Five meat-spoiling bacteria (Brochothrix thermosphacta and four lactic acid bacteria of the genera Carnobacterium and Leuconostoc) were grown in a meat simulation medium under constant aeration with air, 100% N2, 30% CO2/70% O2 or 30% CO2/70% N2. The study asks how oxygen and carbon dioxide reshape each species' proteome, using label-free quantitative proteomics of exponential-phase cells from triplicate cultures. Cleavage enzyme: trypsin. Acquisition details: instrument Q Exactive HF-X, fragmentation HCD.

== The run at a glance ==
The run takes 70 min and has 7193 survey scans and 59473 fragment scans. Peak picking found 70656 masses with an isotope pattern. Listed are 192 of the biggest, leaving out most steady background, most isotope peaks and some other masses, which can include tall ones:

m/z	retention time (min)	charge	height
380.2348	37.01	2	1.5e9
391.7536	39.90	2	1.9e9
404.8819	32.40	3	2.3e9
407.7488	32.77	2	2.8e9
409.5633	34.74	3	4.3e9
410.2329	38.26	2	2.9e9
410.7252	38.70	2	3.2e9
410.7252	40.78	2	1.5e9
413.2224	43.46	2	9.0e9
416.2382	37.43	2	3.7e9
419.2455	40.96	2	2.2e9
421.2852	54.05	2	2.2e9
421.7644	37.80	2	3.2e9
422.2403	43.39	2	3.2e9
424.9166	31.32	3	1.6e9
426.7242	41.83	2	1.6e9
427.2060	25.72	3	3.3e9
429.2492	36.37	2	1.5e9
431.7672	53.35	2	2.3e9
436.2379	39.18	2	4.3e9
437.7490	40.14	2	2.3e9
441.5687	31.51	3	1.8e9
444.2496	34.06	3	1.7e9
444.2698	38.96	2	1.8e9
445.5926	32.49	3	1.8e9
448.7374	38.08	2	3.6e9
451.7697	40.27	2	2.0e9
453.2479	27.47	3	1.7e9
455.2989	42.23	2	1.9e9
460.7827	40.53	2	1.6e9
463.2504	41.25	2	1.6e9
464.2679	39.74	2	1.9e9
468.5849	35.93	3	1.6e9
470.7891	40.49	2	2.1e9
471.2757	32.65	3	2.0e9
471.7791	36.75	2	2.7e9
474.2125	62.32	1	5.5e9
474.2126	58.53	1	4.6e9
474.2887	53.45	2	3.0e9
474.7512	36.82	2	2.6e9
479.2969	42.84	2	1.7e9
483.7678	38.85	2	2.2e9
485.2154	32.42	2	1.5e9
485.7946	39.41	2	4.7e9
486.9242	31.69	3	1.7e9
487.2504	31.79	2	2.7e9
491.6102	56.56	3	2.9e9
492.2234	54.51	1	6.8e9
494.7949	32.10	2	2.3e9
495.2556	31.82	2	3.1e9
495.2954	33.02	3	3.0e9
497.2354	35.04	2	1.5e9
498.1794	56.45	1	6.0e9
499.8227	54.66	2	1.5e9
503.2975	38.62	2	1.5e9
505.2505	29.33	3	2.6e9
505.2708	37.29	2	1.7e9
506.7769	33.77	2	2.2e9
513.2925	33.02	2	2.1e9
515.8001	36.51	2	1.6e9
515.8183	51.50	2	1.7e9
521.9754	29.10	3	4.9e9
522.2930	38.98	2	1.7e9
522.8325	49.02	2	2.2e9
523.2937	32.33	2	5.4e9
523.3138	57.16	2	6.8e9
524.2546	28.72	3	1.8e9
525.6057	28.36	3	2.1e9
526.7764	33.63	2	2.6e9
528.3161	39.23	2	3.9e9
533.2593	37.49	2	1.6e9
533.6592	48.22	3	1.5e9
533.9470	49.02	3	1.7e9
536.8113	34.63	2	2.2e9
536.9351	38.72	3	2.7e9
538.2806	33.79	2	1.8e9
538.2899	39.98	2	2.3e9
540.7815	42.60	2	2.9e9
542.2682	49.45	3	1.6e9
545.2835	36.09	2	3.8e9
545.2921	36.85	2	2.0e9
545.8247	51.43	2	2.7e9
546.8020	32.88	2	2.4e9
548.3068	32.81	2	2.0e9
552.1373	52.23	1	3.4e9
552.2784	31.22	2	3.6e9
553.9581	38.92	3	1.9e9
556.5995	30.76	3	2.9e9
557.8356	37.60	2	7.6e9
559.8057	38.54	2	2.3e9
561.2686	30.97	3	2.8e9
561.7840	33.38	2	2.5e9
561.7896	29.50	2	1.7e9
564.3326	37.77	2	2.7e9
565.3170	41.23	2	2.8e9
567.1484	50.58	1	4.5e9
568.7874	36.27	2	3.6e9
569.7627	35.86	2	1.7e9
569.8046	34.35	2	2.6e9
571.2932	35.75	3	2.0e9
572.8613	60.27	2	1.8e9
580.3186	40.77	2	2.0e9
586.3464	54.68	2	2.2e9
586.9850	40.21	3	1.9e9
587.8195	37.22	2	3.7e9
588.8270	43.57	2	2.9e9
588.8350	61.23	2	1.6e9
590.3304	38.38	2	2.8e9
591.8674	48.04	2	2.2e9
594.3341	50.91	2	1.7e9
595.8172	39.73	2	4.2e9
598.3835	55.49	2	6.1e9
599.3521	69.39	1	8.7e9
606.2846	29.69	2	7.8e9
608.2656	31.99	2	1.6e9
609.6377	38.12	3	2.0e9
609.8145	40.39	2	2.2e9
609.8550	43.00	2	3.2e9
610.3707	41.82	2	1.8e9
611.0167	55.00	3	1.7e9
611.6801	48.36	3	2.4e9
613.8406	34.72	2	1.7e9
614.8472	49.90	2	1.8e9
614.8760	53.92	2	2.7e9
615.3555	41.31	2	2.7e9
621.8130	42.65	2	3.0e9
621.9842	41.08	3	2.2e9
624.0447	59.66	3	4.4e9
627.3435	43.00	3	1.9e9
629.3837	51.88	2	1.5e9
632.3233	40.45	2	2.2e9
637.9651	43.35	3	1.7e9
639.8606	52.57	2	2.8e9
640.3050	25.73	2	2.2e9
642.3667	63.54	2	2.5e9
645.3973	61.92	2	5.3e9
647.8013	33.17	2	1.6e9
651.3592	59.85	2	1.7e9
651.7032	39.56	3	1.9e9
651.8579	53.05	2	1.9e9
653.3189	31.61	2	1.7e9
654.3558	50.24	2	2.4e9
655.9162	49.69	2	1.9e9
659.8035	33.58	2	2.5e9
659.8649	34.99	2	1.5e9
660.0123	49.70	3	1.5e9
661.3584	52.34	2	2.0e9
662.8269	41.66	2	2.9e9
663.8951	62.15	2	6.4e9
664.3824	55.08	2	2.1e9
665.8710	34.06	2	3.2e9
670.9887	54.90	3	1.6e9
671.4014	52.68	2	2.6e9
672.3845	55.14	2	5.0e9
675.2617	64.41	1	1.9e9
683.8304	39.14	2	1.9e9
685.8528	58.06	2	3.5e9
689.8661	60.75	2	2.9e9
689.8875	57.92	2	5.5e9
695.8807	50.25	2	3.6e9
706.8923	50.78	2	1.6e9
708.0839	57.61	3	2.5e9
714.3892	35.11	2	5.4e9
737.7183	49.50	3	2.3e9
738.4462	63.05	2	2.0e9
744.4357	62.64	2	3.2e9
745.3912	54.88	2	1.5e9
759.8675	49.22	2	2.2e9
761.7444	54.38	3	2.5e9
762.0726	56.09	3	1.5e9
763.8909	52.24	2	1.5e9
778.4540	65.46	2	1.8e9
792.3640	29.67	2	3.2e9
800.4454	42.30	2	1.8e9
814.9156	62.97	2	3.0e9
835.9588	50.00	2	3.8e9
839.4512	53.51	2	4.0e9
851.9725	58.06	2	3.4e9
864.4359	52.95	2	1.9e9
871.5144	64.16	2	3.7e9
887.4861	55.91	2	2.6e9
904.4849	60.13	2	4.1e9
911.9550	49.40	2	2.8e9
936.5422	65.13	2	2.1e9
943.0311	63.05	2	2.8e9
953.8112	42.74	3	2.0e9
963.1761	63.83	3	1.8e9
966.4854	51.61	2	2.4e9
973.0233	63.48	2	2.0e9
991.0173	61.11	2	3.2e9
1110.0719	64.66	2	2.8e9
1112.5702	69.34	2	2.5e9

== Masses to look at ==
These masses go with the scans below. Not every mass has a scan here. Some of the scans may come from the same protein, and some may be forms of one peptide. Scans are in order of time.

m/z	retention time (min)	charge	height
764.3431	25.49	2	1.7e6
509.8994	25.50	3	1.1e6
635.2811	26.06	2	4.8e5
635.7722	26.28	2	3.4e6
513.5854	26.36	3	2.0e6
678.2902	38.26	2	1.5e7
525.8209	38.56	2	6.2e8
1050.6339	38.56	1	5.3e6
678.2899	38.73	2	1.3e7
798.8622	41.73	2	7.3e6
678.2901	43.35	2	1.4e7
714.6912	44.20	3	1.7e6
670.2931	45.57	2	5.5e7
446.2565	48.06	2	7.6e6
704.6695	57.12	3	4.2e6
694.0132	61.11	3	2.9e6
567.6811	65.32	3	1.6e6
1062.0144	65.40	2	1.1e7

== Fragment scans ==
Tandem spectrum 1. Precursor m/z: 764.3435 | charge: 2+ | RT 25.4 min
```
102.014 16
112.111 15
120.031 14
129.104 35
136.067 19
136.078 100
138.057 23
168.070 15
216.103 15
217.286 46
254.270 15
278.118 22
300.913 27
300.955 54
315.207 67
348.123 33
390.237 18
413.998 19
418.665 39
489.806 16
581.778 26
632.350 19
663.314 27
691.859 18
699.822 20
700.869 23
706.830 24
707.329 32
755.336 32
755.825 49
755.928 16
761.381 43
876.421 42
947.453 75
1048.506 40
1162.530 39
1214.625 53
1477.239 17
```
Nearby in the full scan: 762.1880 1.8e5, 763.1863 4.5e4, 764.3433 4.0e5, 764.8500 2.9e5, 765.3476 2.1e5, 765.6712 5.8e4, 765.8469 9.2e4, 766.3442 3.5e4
Peak assignments: {"632.350": "y5", "761.381": "y6 +E", "876.421": "y7 +N(+0.98)", "947.453": "y8 +A", "1048.506": "y9 +T", "1162.530": "y10 +N", "581.778": "y10 2+", "663.314": "y11 2+ +Y", "706.830": "y12 2+ +S", "129.104": "y1-H2O", "348.123": "b3-H2O", "755.336": "prec-H2O 2+", "755.825": "prec-NH3 2+", "216.103": "int. NT", "278.118": "int. YN", "136.078": "imm. Y", "707.329": "y12 2+ iso1"}
Sequence: DSYNTAN(+0.98)EEAREK (prob. 99%)

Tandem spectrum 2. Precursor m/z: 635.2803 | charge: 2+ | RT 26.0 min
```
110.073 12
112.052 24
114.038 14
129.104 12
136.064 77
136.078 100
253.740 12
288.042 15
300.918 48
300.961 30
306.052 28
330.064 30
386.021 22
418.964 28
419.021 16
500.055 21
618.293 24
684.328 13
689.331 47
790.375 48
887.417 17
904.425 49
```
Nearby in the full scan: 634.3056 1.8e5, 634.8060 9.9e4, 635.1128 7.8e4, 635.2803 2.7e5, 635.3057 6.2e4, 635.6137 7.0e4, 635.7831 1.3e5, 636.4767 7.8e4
Relative to scan 1, this peptide measures about 258.13 Da lighter. Shifted by that mass: scan 1's y7 to 618.293 (y5 here), y8 to 689.331 (y6 here), y9 to 790.375 (y7 here).
Peak assignments: {"618.293": "y5", "689.331": "y6 +A", "790.375": "y7 +T", "904.425": "y8 +N", "136.078": "imm. Y"}
Sequence: DSYNTANEEAR (prob. 90%)

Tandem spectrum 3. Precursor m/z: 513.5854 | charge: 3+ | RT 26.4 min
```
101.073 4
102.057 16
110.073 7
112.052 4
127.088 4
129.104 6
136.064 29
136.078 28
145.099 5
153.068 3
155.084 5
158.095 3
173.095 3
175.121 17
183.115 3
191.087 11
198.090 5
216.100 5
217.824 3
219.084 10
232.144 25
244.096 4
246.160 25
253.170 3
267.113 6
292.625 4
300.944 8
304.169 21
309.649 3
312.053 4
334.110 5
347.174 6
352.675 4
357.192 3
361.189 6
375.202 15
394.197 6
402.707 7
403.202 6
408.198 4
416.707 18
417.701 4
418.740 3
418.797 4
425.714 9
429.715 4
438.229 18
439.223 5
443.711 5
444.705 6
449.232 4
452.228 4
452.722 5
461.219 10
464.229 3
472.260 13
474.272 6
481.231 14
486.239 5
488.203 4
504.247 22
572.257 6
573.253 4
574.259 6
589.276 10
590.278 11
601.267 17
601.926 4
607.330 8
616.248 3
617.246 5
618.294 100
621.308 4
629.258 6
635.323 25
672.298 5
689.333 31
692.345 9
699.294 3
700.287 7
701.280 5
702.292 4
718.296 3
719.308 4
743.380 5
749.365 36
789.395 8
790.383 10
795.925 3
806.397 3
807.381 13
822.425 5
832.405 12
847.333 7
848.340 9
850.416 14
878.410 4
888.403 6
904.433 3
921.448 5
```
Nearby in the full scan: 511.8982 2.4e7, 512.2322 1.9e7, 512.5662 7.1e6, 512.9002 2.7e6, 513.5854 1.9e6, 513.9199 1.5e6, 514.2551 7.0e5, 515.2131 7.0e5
Compared with scan 2, the neutral mass is about 269.19 Da heavier. Shared peaks include scan 2's y5, y6 and y7.
Peak assignments: {"175.121": "y1 +R", "246.160": "y2 +A", "375.202": "y3 +E", "504.247": "y4 +E", "618.294": "y5 +N", "309.649": "y5 2+", "689.333": "y6 +A", "790.383": "y7 +T", "452.722": "y8 2+ +N", "472.260": "b4", "635.323": "b5 +Y", "749.365": "b6 +N", "850.416": "b7 +T", "425.714": "b7 2+", "921.448": "b8 +A", "158.095": "y1-NH3", "357.192": "y3-H2O", "486.239": "y4-H2O", "601.267": "y5-NH3", "672.298": "y6-NH3", "443.711": "y8-H2O 2+", "253.170": "b2-NH3", "127.088": "b2-NH3 2+", "832.405": "b7-H2O", "416.707": "b7-H2O 2+", "904.433": "b8-NH3", "452.228": "b8-H2O 2+", "574.259": "b10-NH3 2+", "607.330": "a5", "822.425": "a7", "145.099": "int. TA-CO", "155.084": "int. TA-H2O", "173.095": "int. TA", "198.090": "int. NT-H2O", "216.100": "int. NT", "244.096": "int. NE", "102.057": "imm. E", "136.078": "imm. Y"}
Sequence: LRDSYNTANEEAR (prob. 99%)

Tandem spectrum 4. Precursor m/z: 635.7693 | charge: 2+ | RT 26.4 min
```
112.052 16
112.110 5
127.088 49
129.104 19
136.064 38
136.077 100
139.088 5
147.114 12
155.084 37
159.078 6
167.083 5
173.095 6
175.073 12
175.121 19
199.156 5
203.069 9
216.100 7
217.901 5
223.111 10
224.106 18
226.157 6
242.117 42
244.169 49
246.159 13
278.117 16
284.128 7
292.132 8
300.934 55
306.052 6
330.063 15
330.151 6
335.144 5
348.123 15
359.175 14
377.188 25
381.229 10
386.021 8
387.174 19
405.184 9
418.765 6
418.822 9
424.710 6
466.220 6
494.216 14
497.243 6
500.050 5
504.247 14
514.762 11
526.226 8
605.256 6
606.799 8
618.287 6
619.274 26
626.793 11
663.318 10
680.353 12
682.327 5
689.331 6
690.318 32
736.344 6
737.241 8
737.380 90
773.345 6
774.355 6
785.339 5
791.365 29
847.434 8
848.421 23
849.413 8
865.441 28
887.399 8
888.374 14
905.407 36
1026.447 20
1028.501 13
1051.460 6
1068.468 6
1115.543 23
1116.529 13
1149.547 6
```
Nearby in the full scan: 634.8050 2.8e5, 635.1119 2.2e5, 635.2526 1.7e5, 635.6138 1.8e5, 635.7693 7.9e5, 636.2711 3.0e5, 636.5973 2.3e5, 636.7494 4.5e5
Compared with scan 2, this peptide measures about 0.98 Da heavier. Moved by the same mass: that scan's y5 to 619.274, y6 to 690.318, y7 to 791.365, y8 to 905.407.
Peak assignments: {"175.121": "y1 +R", "246.159": "y2 +A", "504.247": "y4 +EE", "619.274": "y5 +N(+0.98)", "690.318": "y6 +A", "791.365": "y7 +T", "905.407": "y8 +N", "1068.468": "y9 +Y", "203.069": "b2 +DS", "773.345": "y7-H2O", "387.174": "y7-H2O 2+", "887.399": "y8-H2O", "888.374": "y8-NH3", "1051.460": "y9-NH3", "526.226": "y9-NH3 2+", "348.123": "b3-H2O", "175.073": "a2", "136.077": "imm. Y"}
Sequence: DSYNTAN(+0.98)EEAR (prob. 98%)

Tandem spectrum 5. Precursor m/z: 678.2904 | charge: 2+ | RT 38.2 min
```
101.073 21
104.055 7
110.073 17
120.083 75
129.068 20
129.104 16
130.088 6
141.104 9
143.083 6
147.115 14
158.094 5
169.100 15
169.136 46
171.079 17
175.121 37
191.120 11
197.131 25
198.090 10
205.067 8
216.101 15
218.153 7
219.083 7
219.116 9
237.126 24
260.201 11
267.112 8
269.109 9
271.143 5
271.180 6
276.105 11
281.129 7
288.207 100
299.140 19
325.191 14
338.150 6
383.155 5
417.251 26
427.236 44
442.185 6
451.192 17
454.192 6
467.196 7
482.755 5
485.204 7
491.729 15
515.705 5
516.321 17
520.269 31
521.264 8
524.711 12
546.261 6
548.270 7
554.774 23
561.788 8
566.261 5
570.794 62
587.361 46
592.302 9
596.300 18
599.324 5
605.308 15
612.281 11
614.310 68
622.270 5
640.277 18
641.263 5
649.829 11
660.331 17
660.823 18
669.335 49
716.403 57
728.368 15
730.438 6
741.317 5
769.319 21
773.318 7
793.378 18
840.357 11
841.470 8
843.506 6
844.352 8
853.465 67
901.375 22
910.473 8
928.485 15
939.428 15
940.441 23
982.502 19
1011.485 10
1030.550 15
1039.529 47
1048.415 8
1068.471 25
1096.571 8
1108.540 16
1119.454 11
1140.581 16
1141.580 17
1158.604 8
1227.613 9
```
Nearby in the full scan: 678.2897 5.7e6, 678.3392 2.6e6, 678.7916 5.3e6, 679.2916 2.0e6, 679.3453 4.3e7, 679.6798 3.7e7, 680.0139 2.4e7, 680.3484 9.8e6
Peak assignments: {"237.126": "y2 +FA", "269.109": "b2 +MH", "383.155": "b3 +N", "454.192": "b4 +A", "773.318": "b7 +STM", "844.352": "b8 +A", "901.375": "b9 +G", "451.192": "b9 2+", "1048.415": "b10 +M(+15.99)", "524.711": "b10 2+", "1119.454": "b11 +A", "219.116": "y2-H2O", "442.185": "b9-H2O 2+", "515.705": "b10-H2O 2+", "104.055": "imm. M", "110.073": "imm. H", "120.083": "imm. F"}
Sequence: MHNASTMAGM(+15.99)AFA (prob. 90%)

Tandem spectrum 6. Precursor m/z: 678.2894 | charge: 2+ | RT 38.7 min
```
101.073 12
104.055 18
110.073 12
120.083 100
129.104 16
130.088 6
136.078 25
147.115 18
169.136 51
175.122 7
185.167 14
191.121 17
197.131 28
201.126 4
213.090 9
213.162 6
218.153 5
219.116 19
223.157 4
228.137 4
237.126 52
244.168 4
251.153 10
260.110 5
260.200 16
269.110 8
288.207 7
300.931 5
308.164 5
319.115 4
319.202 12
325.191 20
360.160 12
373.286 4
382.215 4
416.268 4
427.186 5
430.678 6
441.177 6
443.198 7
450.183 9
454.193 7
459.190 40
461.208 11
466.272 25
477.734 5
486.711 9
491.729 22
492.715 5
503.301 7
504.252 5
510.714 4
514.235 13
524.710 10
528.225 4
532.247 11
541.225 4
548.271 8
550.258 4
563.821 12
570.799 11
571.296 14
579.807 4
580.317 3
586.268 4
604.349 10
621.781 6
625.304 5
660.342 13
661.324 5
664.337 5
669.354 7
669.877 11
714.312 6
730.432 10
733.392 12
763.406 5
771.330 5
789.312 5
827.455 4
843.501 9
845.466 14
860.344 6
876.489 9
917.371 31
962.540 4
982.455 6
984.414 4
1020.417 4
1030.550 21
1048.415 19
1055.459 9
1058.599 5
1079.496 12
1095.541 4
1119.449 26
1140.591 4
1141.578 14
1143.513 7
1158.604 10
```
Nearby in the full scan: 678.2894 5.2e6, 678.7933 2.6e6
The same precursor as scan 5. A modification may sit on another residue here, which would move the fragments between the two sites. Recurring here: that scan's b2, b4, b10, b10 2+, b11 and y2.
Peak assignments: {"237.126": "y2 +FA", "308.164": "y3 +A", "269.110": "b2 +MH", "454.193": "b4 +NA", "541.225": "b5 +S", "789.312": "b7 +TM(+15.99)", "860.344": "b8 +A", "430.678": "b8 2+", "917.371": "b9 +G", "459.190": "b9 2+", "1048.415": "b10 +M", "524.710": "b10 2+", "1119.449": "b11 +A", "219.116": "y2-H2O", "450.183": "b9-H2O 2+", "984.414": "b10-CH4SO", "1055.459": "b11-CH4SO", "1020.417": "a10", "260.110": "int. AGM", "104.055": "imm. M", "110.073": "imm. H", "120.083": "imm. F"}
Sequence: MHNASTM(+15.99)AGMAFA (prob. 99%)

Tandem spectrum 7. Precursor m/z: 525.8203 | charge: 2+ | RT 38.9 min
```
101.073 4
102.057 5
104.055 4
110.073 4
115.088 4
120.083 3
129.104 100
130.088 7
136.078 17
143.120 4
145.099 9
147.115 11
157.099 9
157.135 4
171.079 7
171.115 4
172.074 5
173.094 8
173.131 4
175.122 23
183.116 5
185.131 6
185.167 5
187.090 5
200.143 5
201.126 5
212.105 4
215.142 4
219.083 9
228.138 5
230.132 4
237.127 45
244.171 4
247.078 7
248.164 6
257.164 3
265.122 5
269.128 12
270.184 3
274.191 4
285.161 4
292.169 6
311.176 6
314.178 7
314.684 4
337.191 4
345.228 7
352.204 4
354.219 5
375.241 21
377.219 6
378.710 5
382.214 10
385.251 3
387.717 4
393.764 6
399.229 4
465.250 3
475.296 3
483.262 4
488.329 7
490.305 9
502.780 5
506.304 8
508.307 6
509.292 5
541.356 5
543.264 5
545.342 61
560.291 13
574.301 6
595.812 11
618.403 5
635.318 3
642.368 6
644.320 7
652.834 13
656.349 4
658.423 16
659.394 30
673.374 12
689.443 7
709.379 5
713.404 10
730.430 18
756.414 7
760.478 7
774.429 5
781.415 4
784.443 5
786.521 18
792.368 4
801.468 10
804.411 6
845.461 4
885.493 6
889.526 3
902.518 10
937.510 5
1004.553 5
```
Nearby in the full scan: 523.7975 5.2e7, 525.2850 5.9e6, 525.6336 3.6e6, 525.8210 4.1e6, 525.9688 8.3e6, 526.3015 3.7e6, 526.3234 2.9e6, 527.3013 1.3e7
Peak assignments: {"147.115": "y1 +K", "248.164": "y2 +T", "545.342": "y5 +PSL", "658.423": "y6 +I", "786.521": "y7 +K", "393.764": "y7 2+", "475.296": "y8 2+ +Y", "265.122": "b2 +TY", "506.304": "b4 +KI", "129.104": "y1-H2O", "130.088": "y1-NH3", "385.251": "y7-NH3 2+", "237.127": "a2", "136.078": "imm. Y"}
Sequence: TYKIPSLTK (prob. 99%)
Probably mixed in: KYPNGITAANGLTVR [z=3] - y1 175.122, y2 274.191, b2 292.169, y3 375.241, y4 488.329, b5 560.291, y6 659.394, b6 673.374, y7 730.430, b7 774.429, y8 801.468, b8 845.461, y9 902.518

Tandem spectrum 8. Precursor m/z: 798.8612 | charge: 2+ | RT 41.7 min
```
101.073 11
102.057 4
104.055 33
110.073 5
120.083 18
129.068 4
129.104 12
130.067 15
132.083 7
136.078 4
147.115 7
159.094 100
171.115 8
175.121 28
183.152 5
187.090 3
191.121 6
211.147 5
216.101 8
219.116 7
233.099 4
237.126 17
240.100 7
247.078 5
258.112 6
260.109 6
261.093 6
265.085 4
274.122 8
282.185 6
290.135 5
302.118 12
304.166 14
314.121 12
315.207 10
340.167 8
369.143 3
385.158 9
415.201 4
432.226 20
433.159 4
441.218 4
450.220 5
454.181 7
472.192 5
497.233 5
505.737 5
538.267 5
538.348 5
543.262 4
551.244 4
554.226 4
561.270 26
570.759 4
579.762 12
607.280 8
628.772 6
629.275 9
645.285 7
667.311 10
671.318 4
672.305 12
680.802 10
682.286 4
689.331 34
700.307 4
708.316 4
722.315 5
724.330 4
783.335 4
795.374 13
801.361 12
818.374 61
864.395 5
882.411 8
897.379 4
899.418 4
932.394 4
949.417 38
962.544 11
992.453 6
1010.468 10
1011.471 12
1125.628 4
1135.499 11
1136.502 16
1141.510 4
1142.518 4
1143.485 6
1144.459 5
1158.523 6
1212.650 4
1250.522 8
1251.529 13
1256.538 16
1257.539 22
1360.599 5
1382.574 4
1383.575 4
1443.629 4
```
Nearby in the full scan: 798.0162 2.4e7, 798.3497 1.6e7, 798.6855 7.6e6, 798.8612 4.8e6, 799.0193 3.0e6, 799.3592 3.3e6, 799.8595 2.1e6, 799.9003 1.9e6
Against scan 5, the neutral mass is about 241.14 Da heavier. The peaks in common include scan 5's y2. Shifted by that mass, divided by the ion's charge: that scan's b10 2+ to 645.285 (b12 2+ here), b11 to 1360.599 (b13 here).
Peak assignments: {"237.126": "y2 +FA", "899.418": "b8", "1158.523": "b11 +MAG", "579.762": "b11 2+", "645.285": "b12 2+ +M", "1360.599": "b13 +A", "680.802": "b13 2+", "219.116": "y2-H2O", "570.759": "b11-H2O 2+", "102.057": "a1", "104.055": "imm. M", "110.073": "imm. H", "120.083": "imm. F"}
Sequence: EKMHNASTMAGMAFA (prob. 60%)

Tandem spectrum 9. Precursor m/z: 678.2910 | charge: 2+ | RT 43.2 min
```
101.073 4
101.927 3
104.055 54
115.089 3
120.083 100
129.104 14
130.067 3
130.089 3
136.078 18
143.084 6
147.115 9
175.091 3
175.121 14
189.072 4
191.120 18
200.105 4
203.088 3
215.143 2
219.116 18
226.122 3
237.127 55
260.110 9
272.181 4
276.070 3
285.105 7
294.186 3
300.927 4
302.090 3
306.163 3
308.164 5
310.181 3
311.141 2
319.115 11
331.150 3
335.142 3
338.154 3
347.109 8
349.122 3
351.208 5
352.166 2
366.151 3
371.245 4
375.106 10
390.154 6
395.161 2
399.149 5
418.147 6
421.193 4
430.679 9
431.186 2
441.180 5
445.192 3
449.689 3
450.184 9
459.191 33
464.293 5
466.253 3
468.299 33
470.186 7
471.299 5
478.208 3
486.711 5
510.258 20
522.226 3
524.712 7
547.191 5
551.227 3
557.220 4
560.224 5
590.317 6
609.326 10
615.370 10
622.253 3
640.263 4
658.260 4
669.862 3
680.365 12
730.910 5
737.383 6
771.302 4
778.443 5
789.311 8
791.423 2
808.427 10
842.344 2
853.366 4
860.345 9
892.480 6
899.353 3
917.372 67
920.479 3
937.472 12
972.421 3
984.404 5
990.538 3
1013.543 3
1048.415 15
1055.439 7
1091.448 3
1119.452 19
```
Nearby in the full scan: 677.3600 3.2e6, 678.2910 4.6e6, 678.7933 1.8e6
Same precursor as scan 5, but 5 min later. A modification may sit on another residue here, which would move the fragments between the two sites. The peaks in common include scan 5's b10, b10 2+, b11 and y2.
Peak assignments: {"237.127": "y2 +FA", "308.164": "y3 +A", "285.105": "b2 +M(+15.99)H", "399.149": "b3 +N", "470.186": "b4 +A", "557.220": "b5 +S", "789.311": "b7 +TM", "395.161": "b7 2+", "860.345": "b8 +A", "430.679": "b8 2+", "917.372": "b9 +G", "459.191": "b9 2+", "1048.415": "b10 +M", "524.712": "b10 2+", "1119.452": "b11 +A", "219.116": "y2-H2O", "421.193": "y4-H2O", "640.263": "b6-H2O", "771.302": "b7-H2O", "842.344": "b8-H2O", "899.353": "b9-H2O", "450.184": "b9-H2O 2+", "551.227": "b11-H2O 2+", "175.091": "int. MA-CO", "189.072": "int. GM", "203.088": "int. MA", "260.110": "int. MAG", "331.150": "int. AGMA", "104.055": "imm. M", "120.083": "imm. F"}
Sequence: M(+15.99)HNASTMAGMAFA (prob. 95%)

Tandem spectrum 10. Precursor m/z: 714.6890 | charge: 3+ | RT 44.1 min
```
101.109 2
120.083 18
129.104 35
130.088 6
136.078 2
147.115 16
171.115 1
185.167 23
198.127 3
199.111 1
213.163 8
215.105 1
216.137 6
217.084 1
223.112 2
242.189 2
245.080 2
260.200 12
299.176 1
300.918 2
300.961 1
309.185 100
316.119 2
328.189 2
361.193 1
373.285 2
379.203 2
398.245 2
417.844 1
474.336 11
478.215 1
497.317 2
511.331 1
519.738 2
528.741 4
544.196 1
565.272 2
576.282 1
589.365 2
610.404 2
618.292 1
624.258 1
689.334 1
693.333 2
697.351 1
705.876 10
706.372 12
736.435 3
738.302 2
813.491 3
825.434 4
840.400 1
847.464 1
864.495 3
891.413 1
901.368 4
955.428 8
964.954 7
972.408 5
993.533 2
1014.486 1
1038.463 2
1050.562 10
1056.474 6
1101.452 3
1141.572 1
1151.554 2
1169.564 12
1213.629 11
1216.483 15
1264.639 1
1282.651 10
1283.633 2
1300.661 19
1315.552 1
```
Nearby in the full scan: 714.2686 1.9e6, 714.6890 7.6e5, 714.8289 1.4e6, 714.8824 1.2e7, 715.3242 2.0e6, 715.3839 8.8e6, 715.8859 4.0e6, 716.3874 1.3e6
Peak assignments: {"618.292": "y5", "689.334": "y6 +A", "891.413": "y15 2+", "964.954": "y16 2+ +F", "1014.486": "y17 2+ +V", "213.163": "b2 +LV", "185.167": "a2", "120.083": "imm. F", "136.078": "imm. Y"}
Sequence: LVFENLRDSYNTANEEAR picked at isotope +1 (prob. 70%)

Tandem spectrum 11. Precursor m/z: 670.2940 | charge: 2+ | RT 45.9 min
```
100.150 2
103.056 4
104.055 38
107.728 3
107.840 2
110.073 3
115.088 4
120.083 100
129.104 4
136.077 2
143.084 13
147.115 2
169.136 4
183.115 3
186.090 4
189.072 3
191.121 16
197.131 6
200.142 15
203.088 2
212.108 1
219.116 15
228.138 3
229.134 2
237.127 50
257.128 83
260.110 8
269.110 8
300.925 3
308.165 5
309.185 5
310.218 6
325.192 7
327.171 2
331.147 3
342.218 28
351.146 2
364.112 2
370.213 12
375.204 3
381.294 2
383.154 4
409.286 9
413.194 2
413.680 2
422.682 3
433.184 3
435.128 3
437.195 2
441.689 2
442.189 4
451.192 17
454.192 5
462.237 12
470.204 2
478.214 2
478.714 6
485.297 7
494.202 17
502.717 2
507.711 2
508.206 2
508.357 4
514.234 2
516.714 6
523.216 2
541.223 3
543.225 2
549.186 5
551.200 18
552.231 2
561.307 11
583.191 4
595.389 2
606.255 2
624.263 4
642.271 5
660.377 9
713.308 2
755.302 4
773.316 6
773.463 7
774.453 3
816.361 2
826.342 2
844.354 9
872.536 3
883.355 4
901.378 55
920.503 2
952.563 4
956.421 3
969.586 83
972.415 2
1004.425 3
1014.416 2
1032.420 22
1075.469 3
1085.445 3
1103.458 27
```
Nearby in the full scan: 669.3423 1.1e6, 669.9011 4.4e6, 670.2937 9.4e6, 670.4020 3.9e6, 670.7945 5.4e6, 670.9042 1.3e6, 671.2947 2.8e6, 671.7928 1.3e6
Against scan 6, the neutral mass is about 15.99 Da lighter. The peaks in common include that scan's b2, b4, b5, y2 and y3. Moved by the same mass, divided by the ion's charge: scan 6's b7 to 773.316, b8 to 844.354, b8 2+ to 422.682, b9 to 901.378, b9 2+ to 451.192.
Peak assignments: {"237.127": "y2 +FA", "308.165": "y3 +A", "269.110": "b2 +MH", "383.154": "b3 +N", "454.192": "b4 +A", "541.223": "b5 +S", "642.271": "b6 +T", "773.316": "b7 +M", "844.354": "b8 +A", "422.682": "b8 2+", "901.378": "b9 +G", "451.192": "b9 2+", "1032.420": "b10 +M", "516.714": "b10 2+", "1103.458": "b11 +A", "552.231": "b11 2+", "219.116": "y2-H2O", "523.216": "b5-H2O", "624.263": "b6-H2O", "755.302": "b7-H2O", "826.342": "b8-H2O", "413.680": "b8-H2O 2+", "442.189": "b9-H2O 2+", "1014.416": "b10-H2O", "507.711": "b10-H2O 2+", "1085.445": "b11-H2O", "543.225": "b11-H2O 2+", "816.361": "a8", "1004.425": "a10", "1075.469": "a11", "186.090": "int. NA", "189.072": "int. GM", "203.088": "int. MA", "260.110": "int. MAG", "331.147": "int. AGMA", "104.055": "imm. M", "110.073": "imm. H", "120.083": "imm. F"}
Sequence: MHNASTMAGMAFA (prob. 99%)

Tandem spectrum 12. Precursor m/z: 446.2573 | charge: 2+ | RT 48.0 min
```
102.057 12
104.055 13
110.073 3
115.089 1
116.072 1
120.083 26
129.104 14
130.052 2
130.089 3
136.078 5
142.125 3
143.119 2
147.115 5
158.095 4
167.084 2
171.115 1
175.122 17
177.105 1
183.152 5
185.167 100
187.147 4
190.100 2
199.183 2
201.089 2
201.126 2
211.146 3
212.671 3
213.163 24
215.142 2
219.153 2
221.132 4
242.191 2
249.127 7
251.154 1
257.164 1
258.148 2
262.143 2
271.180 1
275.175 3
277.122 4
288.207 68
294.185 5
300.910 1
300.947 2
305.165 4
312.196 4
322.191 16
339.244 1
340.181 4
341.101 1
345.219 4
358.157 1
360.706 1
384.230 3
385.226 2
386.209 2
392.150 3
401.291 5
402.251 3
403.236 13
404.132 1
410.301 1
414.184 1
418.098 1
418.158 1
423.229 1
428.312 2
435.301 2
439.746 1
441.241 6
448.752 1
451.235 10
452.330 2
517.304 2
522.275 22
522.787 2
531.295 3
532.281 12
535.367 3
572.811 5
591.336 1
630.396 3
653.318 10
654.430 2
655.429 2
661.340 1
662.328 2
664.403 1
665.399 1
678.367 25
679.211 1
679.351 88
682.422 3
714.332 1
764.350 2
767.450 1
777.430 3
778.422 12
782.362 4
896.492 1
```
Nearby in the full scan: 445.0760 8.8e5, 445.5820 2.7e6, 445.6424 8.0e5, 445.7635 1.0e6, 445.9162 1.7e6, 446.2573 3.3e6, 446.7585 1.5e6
Peak assignments: {"175.122": "y1 +R", "288.207": "y2 +L", "403.236": "y3 +N(+0.98)", "532.281": "y4 +E", "679.351": "y5 +F", "340.181": "y5 2+", "778.422": "y6 +V", "213.163": "b2 +LV", "158.095": "y1-NH3", "271.180": "y2-NH3", "385.226": "y3-H2O", "386.209": "y3-NH3", "661.340": "y5-H2O", "662.328": "y5-NH3", "185.167": "a2", "249.127": "int. FE-CO", "277.122": "int. FE", "392.150": "int. FEN(+0.98)", "102.057": "imm. E", "120.083": "imm. F"}
Sequence: LVFEN(+0.98)LR (prob. 99%)

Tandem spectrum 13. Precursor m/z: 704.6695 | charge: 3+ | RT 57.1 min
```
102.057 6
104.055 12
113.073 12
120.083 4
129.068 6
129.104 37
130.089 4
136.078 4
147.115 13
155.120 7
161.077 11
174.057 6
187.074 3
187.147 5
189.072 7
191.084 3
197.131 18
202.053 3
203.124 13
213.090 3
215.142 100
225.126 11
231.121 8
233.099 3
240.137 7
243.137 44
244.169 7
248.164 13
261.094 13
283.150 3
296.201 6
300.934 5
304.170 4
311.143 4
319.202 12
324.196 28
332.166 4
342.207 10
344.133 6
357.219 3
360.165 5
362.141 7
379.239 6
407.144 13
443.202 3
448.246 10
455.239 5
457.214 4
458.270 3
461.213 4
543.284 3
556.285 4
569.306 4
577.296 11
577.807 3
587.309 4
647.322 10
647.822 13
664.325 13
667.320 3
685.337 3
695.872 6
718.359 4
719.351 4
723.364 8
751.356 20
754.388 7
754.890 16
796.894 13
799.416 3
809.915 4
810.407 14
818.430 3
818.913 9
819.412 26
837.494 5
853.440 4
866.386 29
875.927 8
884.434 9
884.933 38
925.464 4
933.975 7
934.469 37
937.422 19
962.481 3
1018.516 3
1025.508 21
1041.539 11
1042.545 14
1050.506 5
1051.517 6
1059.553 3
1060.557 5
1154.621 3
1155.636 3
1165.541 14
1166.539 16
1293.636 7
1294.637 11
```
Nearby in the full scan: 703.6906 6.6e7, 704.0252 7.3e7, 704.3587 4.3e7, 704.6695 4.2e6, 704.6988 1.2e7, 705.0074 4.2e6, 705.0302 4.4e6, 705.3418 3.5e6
Peak assignments: {"147.115": "y1 +K", "799.416": "y7", "1025.508": "y9 +PE", "723.364": "y12 2+ +YEK", "796.894": "y13 2+ +F", "853.440": "y14 2+ +L", "962.481": "y15 2+ +W(+31.99)", "189.072": "b2 +GM", "407.144": "b3 +W(+31.99)", "129.104": "y1-H2O", "130.089": "y1-NH3", "1166.539": "b9-H2O", "161.077": "a2", "102.057": "imm. E", "104.055": "imm. M", "120.083": "imm. F", "136.078": "imm. Y"}
Sequence: GMW(+31.99)LFYEKPETEFFGAK (prob. 40%)

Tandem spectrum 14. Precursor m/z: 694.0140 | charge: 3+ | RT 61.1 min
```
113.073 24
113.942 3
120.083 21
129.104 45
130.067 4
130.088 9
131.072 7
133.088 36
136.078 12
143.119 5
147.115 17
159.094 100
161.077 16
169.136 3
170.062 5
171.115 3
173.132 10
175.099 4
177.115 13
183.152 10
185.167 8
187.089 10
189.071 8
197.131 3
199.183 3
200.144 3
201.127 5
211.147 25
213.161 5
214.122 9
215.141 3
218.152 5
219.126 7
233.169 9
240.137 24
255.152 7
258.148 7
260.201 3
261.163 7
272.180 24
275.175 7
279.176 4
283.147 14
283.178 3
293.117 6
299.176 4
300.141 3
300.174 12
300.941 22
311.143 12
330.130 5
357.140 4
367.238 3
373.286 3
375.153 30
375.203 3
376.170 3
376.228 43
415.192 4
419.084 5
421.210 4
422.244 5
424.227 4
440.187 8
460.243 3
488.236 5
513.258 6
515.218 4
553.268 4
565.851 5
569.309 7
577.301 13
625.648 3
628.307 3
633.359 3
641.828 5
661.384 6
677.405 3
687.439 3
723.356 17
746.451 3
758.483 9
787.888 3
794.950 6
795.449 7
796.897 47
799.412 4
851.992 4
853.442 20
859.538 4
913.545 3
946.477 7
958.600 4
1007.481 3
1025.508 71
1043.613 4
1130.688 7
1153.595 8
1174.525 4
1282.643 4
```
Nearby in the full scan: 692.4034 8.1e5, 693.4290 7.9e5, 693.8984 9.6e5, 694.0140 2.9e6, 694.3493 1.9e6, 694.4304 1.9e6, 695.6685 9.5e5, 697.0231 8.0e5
Peak assignments: {"147.115": "y1 +K", "218.152": "y2 +A", "275.175": "y3 +G", "422.244": "y4 +F", "569.309": "y5 +F", "799.412": "y7 +TE", "1025.508": "y9 +PE", "513.258": "y9 2+", "1153.595": "y10 +K", "577.301": "y10 2+", "1282.643": "y11 +E", "641.828": "y11 2+", "723.356": "y12 2+ +Y", "796.897": "y13 2+ +F", "853.442": "y14 2+ +L", "946.477": "y15 2+ +W", "189.071": "b2 +GM", "375.153": "b3 +W", "488.236": "b4 +L", "129.104": "y1-H2O", "130.088": "y1-NH3", "200.144": "y2-H2O", "201.127": "y2-NH3", "258.148": "y3-NH3", "1007.481": "y9-H2O", "787.888": "y13-H2O 2+", "357.140": "b3-H2O", "161.077": "a2", "460.243": "a4", "233.169": "int. LF-CO", "261.163": "int. LF", "272.180": "int. WL-CO", "283.147": "int. FY-CO", "293.117": "int. YE", "300.174": "int. WL", "311.143": "int. FY", "421.210": "int. YEK", "424.227": "int. LFY", "440.187": "int. FYE", "553.268": "int. LFYE", "120.083": "imm. F", "136.078": "imm. Y", "159.094": "imm. W"}
Sequence: GMWLFYEKPETEFFGAK (prob. 99%)

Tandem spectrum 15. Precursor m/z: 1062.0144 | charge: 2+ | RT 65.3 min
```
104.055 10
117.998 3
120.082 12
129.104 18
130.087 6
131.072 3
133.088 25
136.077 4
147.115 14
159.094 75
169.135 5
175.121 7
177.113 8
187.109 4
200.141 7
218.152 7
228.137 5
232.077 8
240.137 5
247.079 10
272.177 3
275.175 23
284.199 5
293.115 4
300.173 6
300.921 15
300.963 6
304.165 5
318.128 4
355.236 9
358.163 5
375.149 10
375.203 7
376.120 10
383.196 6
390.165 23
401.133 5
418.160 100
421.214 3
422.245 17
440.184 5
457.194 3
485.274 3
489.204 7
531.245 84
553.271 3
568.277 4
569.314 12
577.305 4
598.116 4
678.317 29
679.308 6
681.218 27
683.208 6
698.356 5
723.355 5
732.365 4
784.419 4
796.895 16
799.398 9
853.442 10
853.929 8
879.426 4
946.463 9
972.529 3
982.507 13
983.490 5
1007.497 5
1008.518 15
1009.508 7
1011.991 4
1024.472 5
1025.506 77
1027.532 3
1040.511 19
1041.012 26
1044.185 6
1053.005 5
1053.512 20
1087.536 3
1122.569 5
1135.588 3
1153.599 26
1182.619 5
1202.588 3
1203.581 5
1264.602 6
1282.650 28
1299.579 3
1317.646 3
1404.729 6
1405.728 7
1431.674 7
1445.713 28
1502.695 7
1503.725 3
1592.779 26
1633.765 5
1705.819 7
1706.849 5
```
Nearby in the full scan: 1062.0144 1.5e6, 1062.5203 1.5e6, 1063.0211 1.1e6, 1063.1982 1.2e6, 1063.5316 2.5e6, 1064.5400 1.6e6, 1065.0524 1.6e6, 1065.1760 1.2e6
Against scan 14, this peptide measures about 42.99 Da heavier. The peaks in common include scan 14's y9, y10, y10 2+, y11, y12 2+, y13 2+, y14 2+ and y15 2+.
Peak assignments: {"147.115": "y1 +K", "218.152": "y2 +A", "275.175": "y3 +G", "422.245": "y4 +F", "569.314": "y5 +F", "698.356": "y6 +E", "799.398": "y7 +T", "1025.506": "y9 +PE", "1153.599": "y10 +K", "577.305": "y10 2+", "1282.650": "y11 +E", "1445.713": "y12 +Y", "723.355": "y12 2+", "1592.779": "y13 +F", "796.895": "y13 2+", "853.442": "y14 2+ +L", "946.463": "y15 2+ +W", "1011.991": "y16 2+ +M", "232.077": "b2 +(+43.01)-GM", "418.160": "b3 +W", "531.245": "b4 +L", "678.317": "b5 +F", "129.104": "y1-H2O", "130.087": "y1-NH3", "200.141": "y2-H2O", "1007.497": "y9-H2O", "1135.588": "y10-H2O", "390.165": "a3", "1053.005": "prec-H2O 2+", "1053.512": "prec-NH3 2+", "272.177": "int. WL-CO", "293.115": "int. YE", "300.173": "int. WL", "318.128": "int. MW", "421.214": "int. YEK", "440.184": "int. FYE", "457.194": "int. PETE", "553.271": "int. LFYE", "104.055": "imm. M", "120.082": "imm. F", "136.077": "imm. Y", "159.094": "imm. W"}
Sequence: (+43.01)-GMWLFYEKPETEFFGAK (prob. 90%)

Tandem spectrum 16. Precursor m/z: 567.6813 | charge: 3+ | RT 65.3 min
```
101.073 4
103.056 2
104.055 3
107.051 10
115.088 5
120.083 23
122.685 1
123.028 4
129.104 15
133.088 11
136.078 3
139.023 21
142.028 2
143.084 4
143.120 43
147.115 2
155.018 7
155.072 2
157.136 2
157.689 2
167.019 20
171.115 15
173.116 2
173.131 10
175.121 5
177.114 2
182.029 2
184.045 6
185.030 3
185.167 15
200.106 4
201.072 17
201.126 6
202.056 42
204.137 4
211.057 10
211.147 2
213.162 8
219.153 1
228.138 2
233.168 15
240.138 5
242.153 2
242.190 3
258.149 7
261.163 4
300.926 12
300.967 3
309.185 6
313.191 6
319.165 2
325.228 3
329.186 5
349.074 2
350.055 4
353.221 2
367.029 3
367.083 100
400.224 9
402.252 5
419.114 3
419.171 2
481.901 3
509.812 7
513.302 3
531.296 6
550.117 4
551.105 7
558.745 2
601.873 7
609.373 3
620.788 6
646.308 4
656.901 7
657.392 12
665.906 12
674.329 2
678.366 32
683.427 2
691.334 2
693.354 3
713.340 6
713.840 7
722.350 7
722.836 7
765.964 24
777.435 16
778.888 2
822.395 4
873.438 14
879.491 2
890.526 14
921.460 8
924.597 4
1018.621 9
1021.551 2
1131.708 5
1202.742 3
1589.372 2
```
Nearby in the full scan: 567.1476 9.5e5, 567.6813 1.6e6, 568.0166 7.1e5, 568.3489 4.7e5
Peak assignments: {"175.121": "y1 +R", "402.252": "y3 +NL", "531.296": "y4 +E", "678.366": "y5 +F", "777.435": "y6 +V", "890.526": "y7 +L", "1018.621": "y8 +K", "509.812": "y8 2+", "1131.708": "y9 +I", "1202.742": "y10 +A", "601.873": "y10 2+", "665.906": "y11 2+ +Q", "765.964": "y13 2+ +SL", "171.115": "b2 +GL", "258.149": "b3 +S", "924.597": "b9", "656.901": "y11-H2O 2+", "657.392": "y11-NH3 2+", "240.138": "b3-H2O", "353.221": "b4-H2O", "143.120": "a2", "313.191": "int. LQA", "329.186": "int. SLQ", "400.224": "int. SLQA", "101.073": "imm. Q", "120.083": "imm. F"}
Sequence: GLSLQAIKLVFENLR (prob. 99%)

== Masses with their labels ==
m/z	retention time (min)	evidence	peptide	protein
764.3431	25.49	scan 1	DSYNTAN(+0.98)EEAREK	Aldehyde-alcohol dehydrogenase (A0A2R8A1J6)
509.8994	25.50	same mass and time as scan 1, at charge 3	DSYNTAN(+0.98)EEAREK	Aldehyde-alcohol dehydrogenase (A0A2R8A1J6)
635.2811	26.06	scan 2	DSYNTANEEAR	Aldehyde-alcohol dehydrogenase (A0A2R8A1J6)
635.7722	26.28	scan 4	DSYNTAN(+0.98)EEAR	Aldehyde-alcohol dehydrogenase (A0A2R8A1J6)
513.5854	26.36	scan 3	LRDSYNTANEEAR	Aldehyde-alcohol dehydrogenase (A0A2R8A1J6)
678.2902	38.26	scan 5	MHNASTMAGM(+15.99)AFA	Aldehyde-alcohol dehydrogenase (A0A2R8A1J6)
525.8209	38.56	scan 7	TYKIPSLTK	Aldehyde-alcohol dehydrogenase (A0A2R8A1J6)
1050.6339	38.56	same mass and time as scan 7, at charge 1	TYKIPSLTK	Aldehyde-alcohol dehydrogenase (A0A2R8A1J6)
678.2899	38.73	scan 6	MHNASTM(+15.99)AGMAFA	Aldehyde-alcohol dehydrogenase (A0A2R8A1J6)
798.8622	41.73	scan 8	EKMHNASTMAGMAFA (uncertain)	Aldehyde-alcohol dehydrogenase (A0A2R8A1J6), if the peptide is right
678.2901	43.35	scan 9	M(+15.99)HNASTMAGMAFA	Aldehyde-alcohol dehydrogenase (A0A2R8A1J6)
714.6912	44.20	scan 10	LVFENLRDSYNTANEEAR picked at isotope +1 (uncertain)	Aldehyde-alcohol dehydrogenase (A0A2R8A1J6), if the peptide is right
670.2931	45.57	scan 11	MHNASTMAGMAFA	Aldehyde-alcohol dehydrogenase (A0A2R8A1J6)
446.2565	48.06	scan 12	LVFEN(+0.98)LR	Aldehyde-alcohol dehydrogenase (A0A2R8A1J6)
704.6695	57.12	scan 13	GMW(+31.99)LFYEKPETEFFGAK (only a guess)	Aldehyde-alcohol dehydrogenase (A0A2R8A1J6), if the peptide is right
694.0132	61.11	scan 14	GMWLFYEKPETEFFGAK	Aldehyde-alcohol dehydrogenase (A0A2R8A1J6)
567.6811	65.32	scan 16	GLSLQAIKLVFENLR	Aldehyde-alcohol dehydrogenase (A0A2R8A1J6)
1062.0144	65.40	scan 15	(+43.01)-GMWLFYEKPETEFFGAK	Aldehyde-alcohol dehydrogenase (A0A2R8A1J6)

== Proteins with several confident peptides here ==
- Scans 1, 2, 3, 4, 5, 6, 7, 9, 11, 12, 14, 15 and 16: 8 peptides of Aldehyde-alcohol dehydrogenase (CKN69_12380, A0A2R8A1J6). These scans cover residues 562-578, 588-596 and 680-720 of its 867 residues. Scans 8, 10 and 13 may belong here too.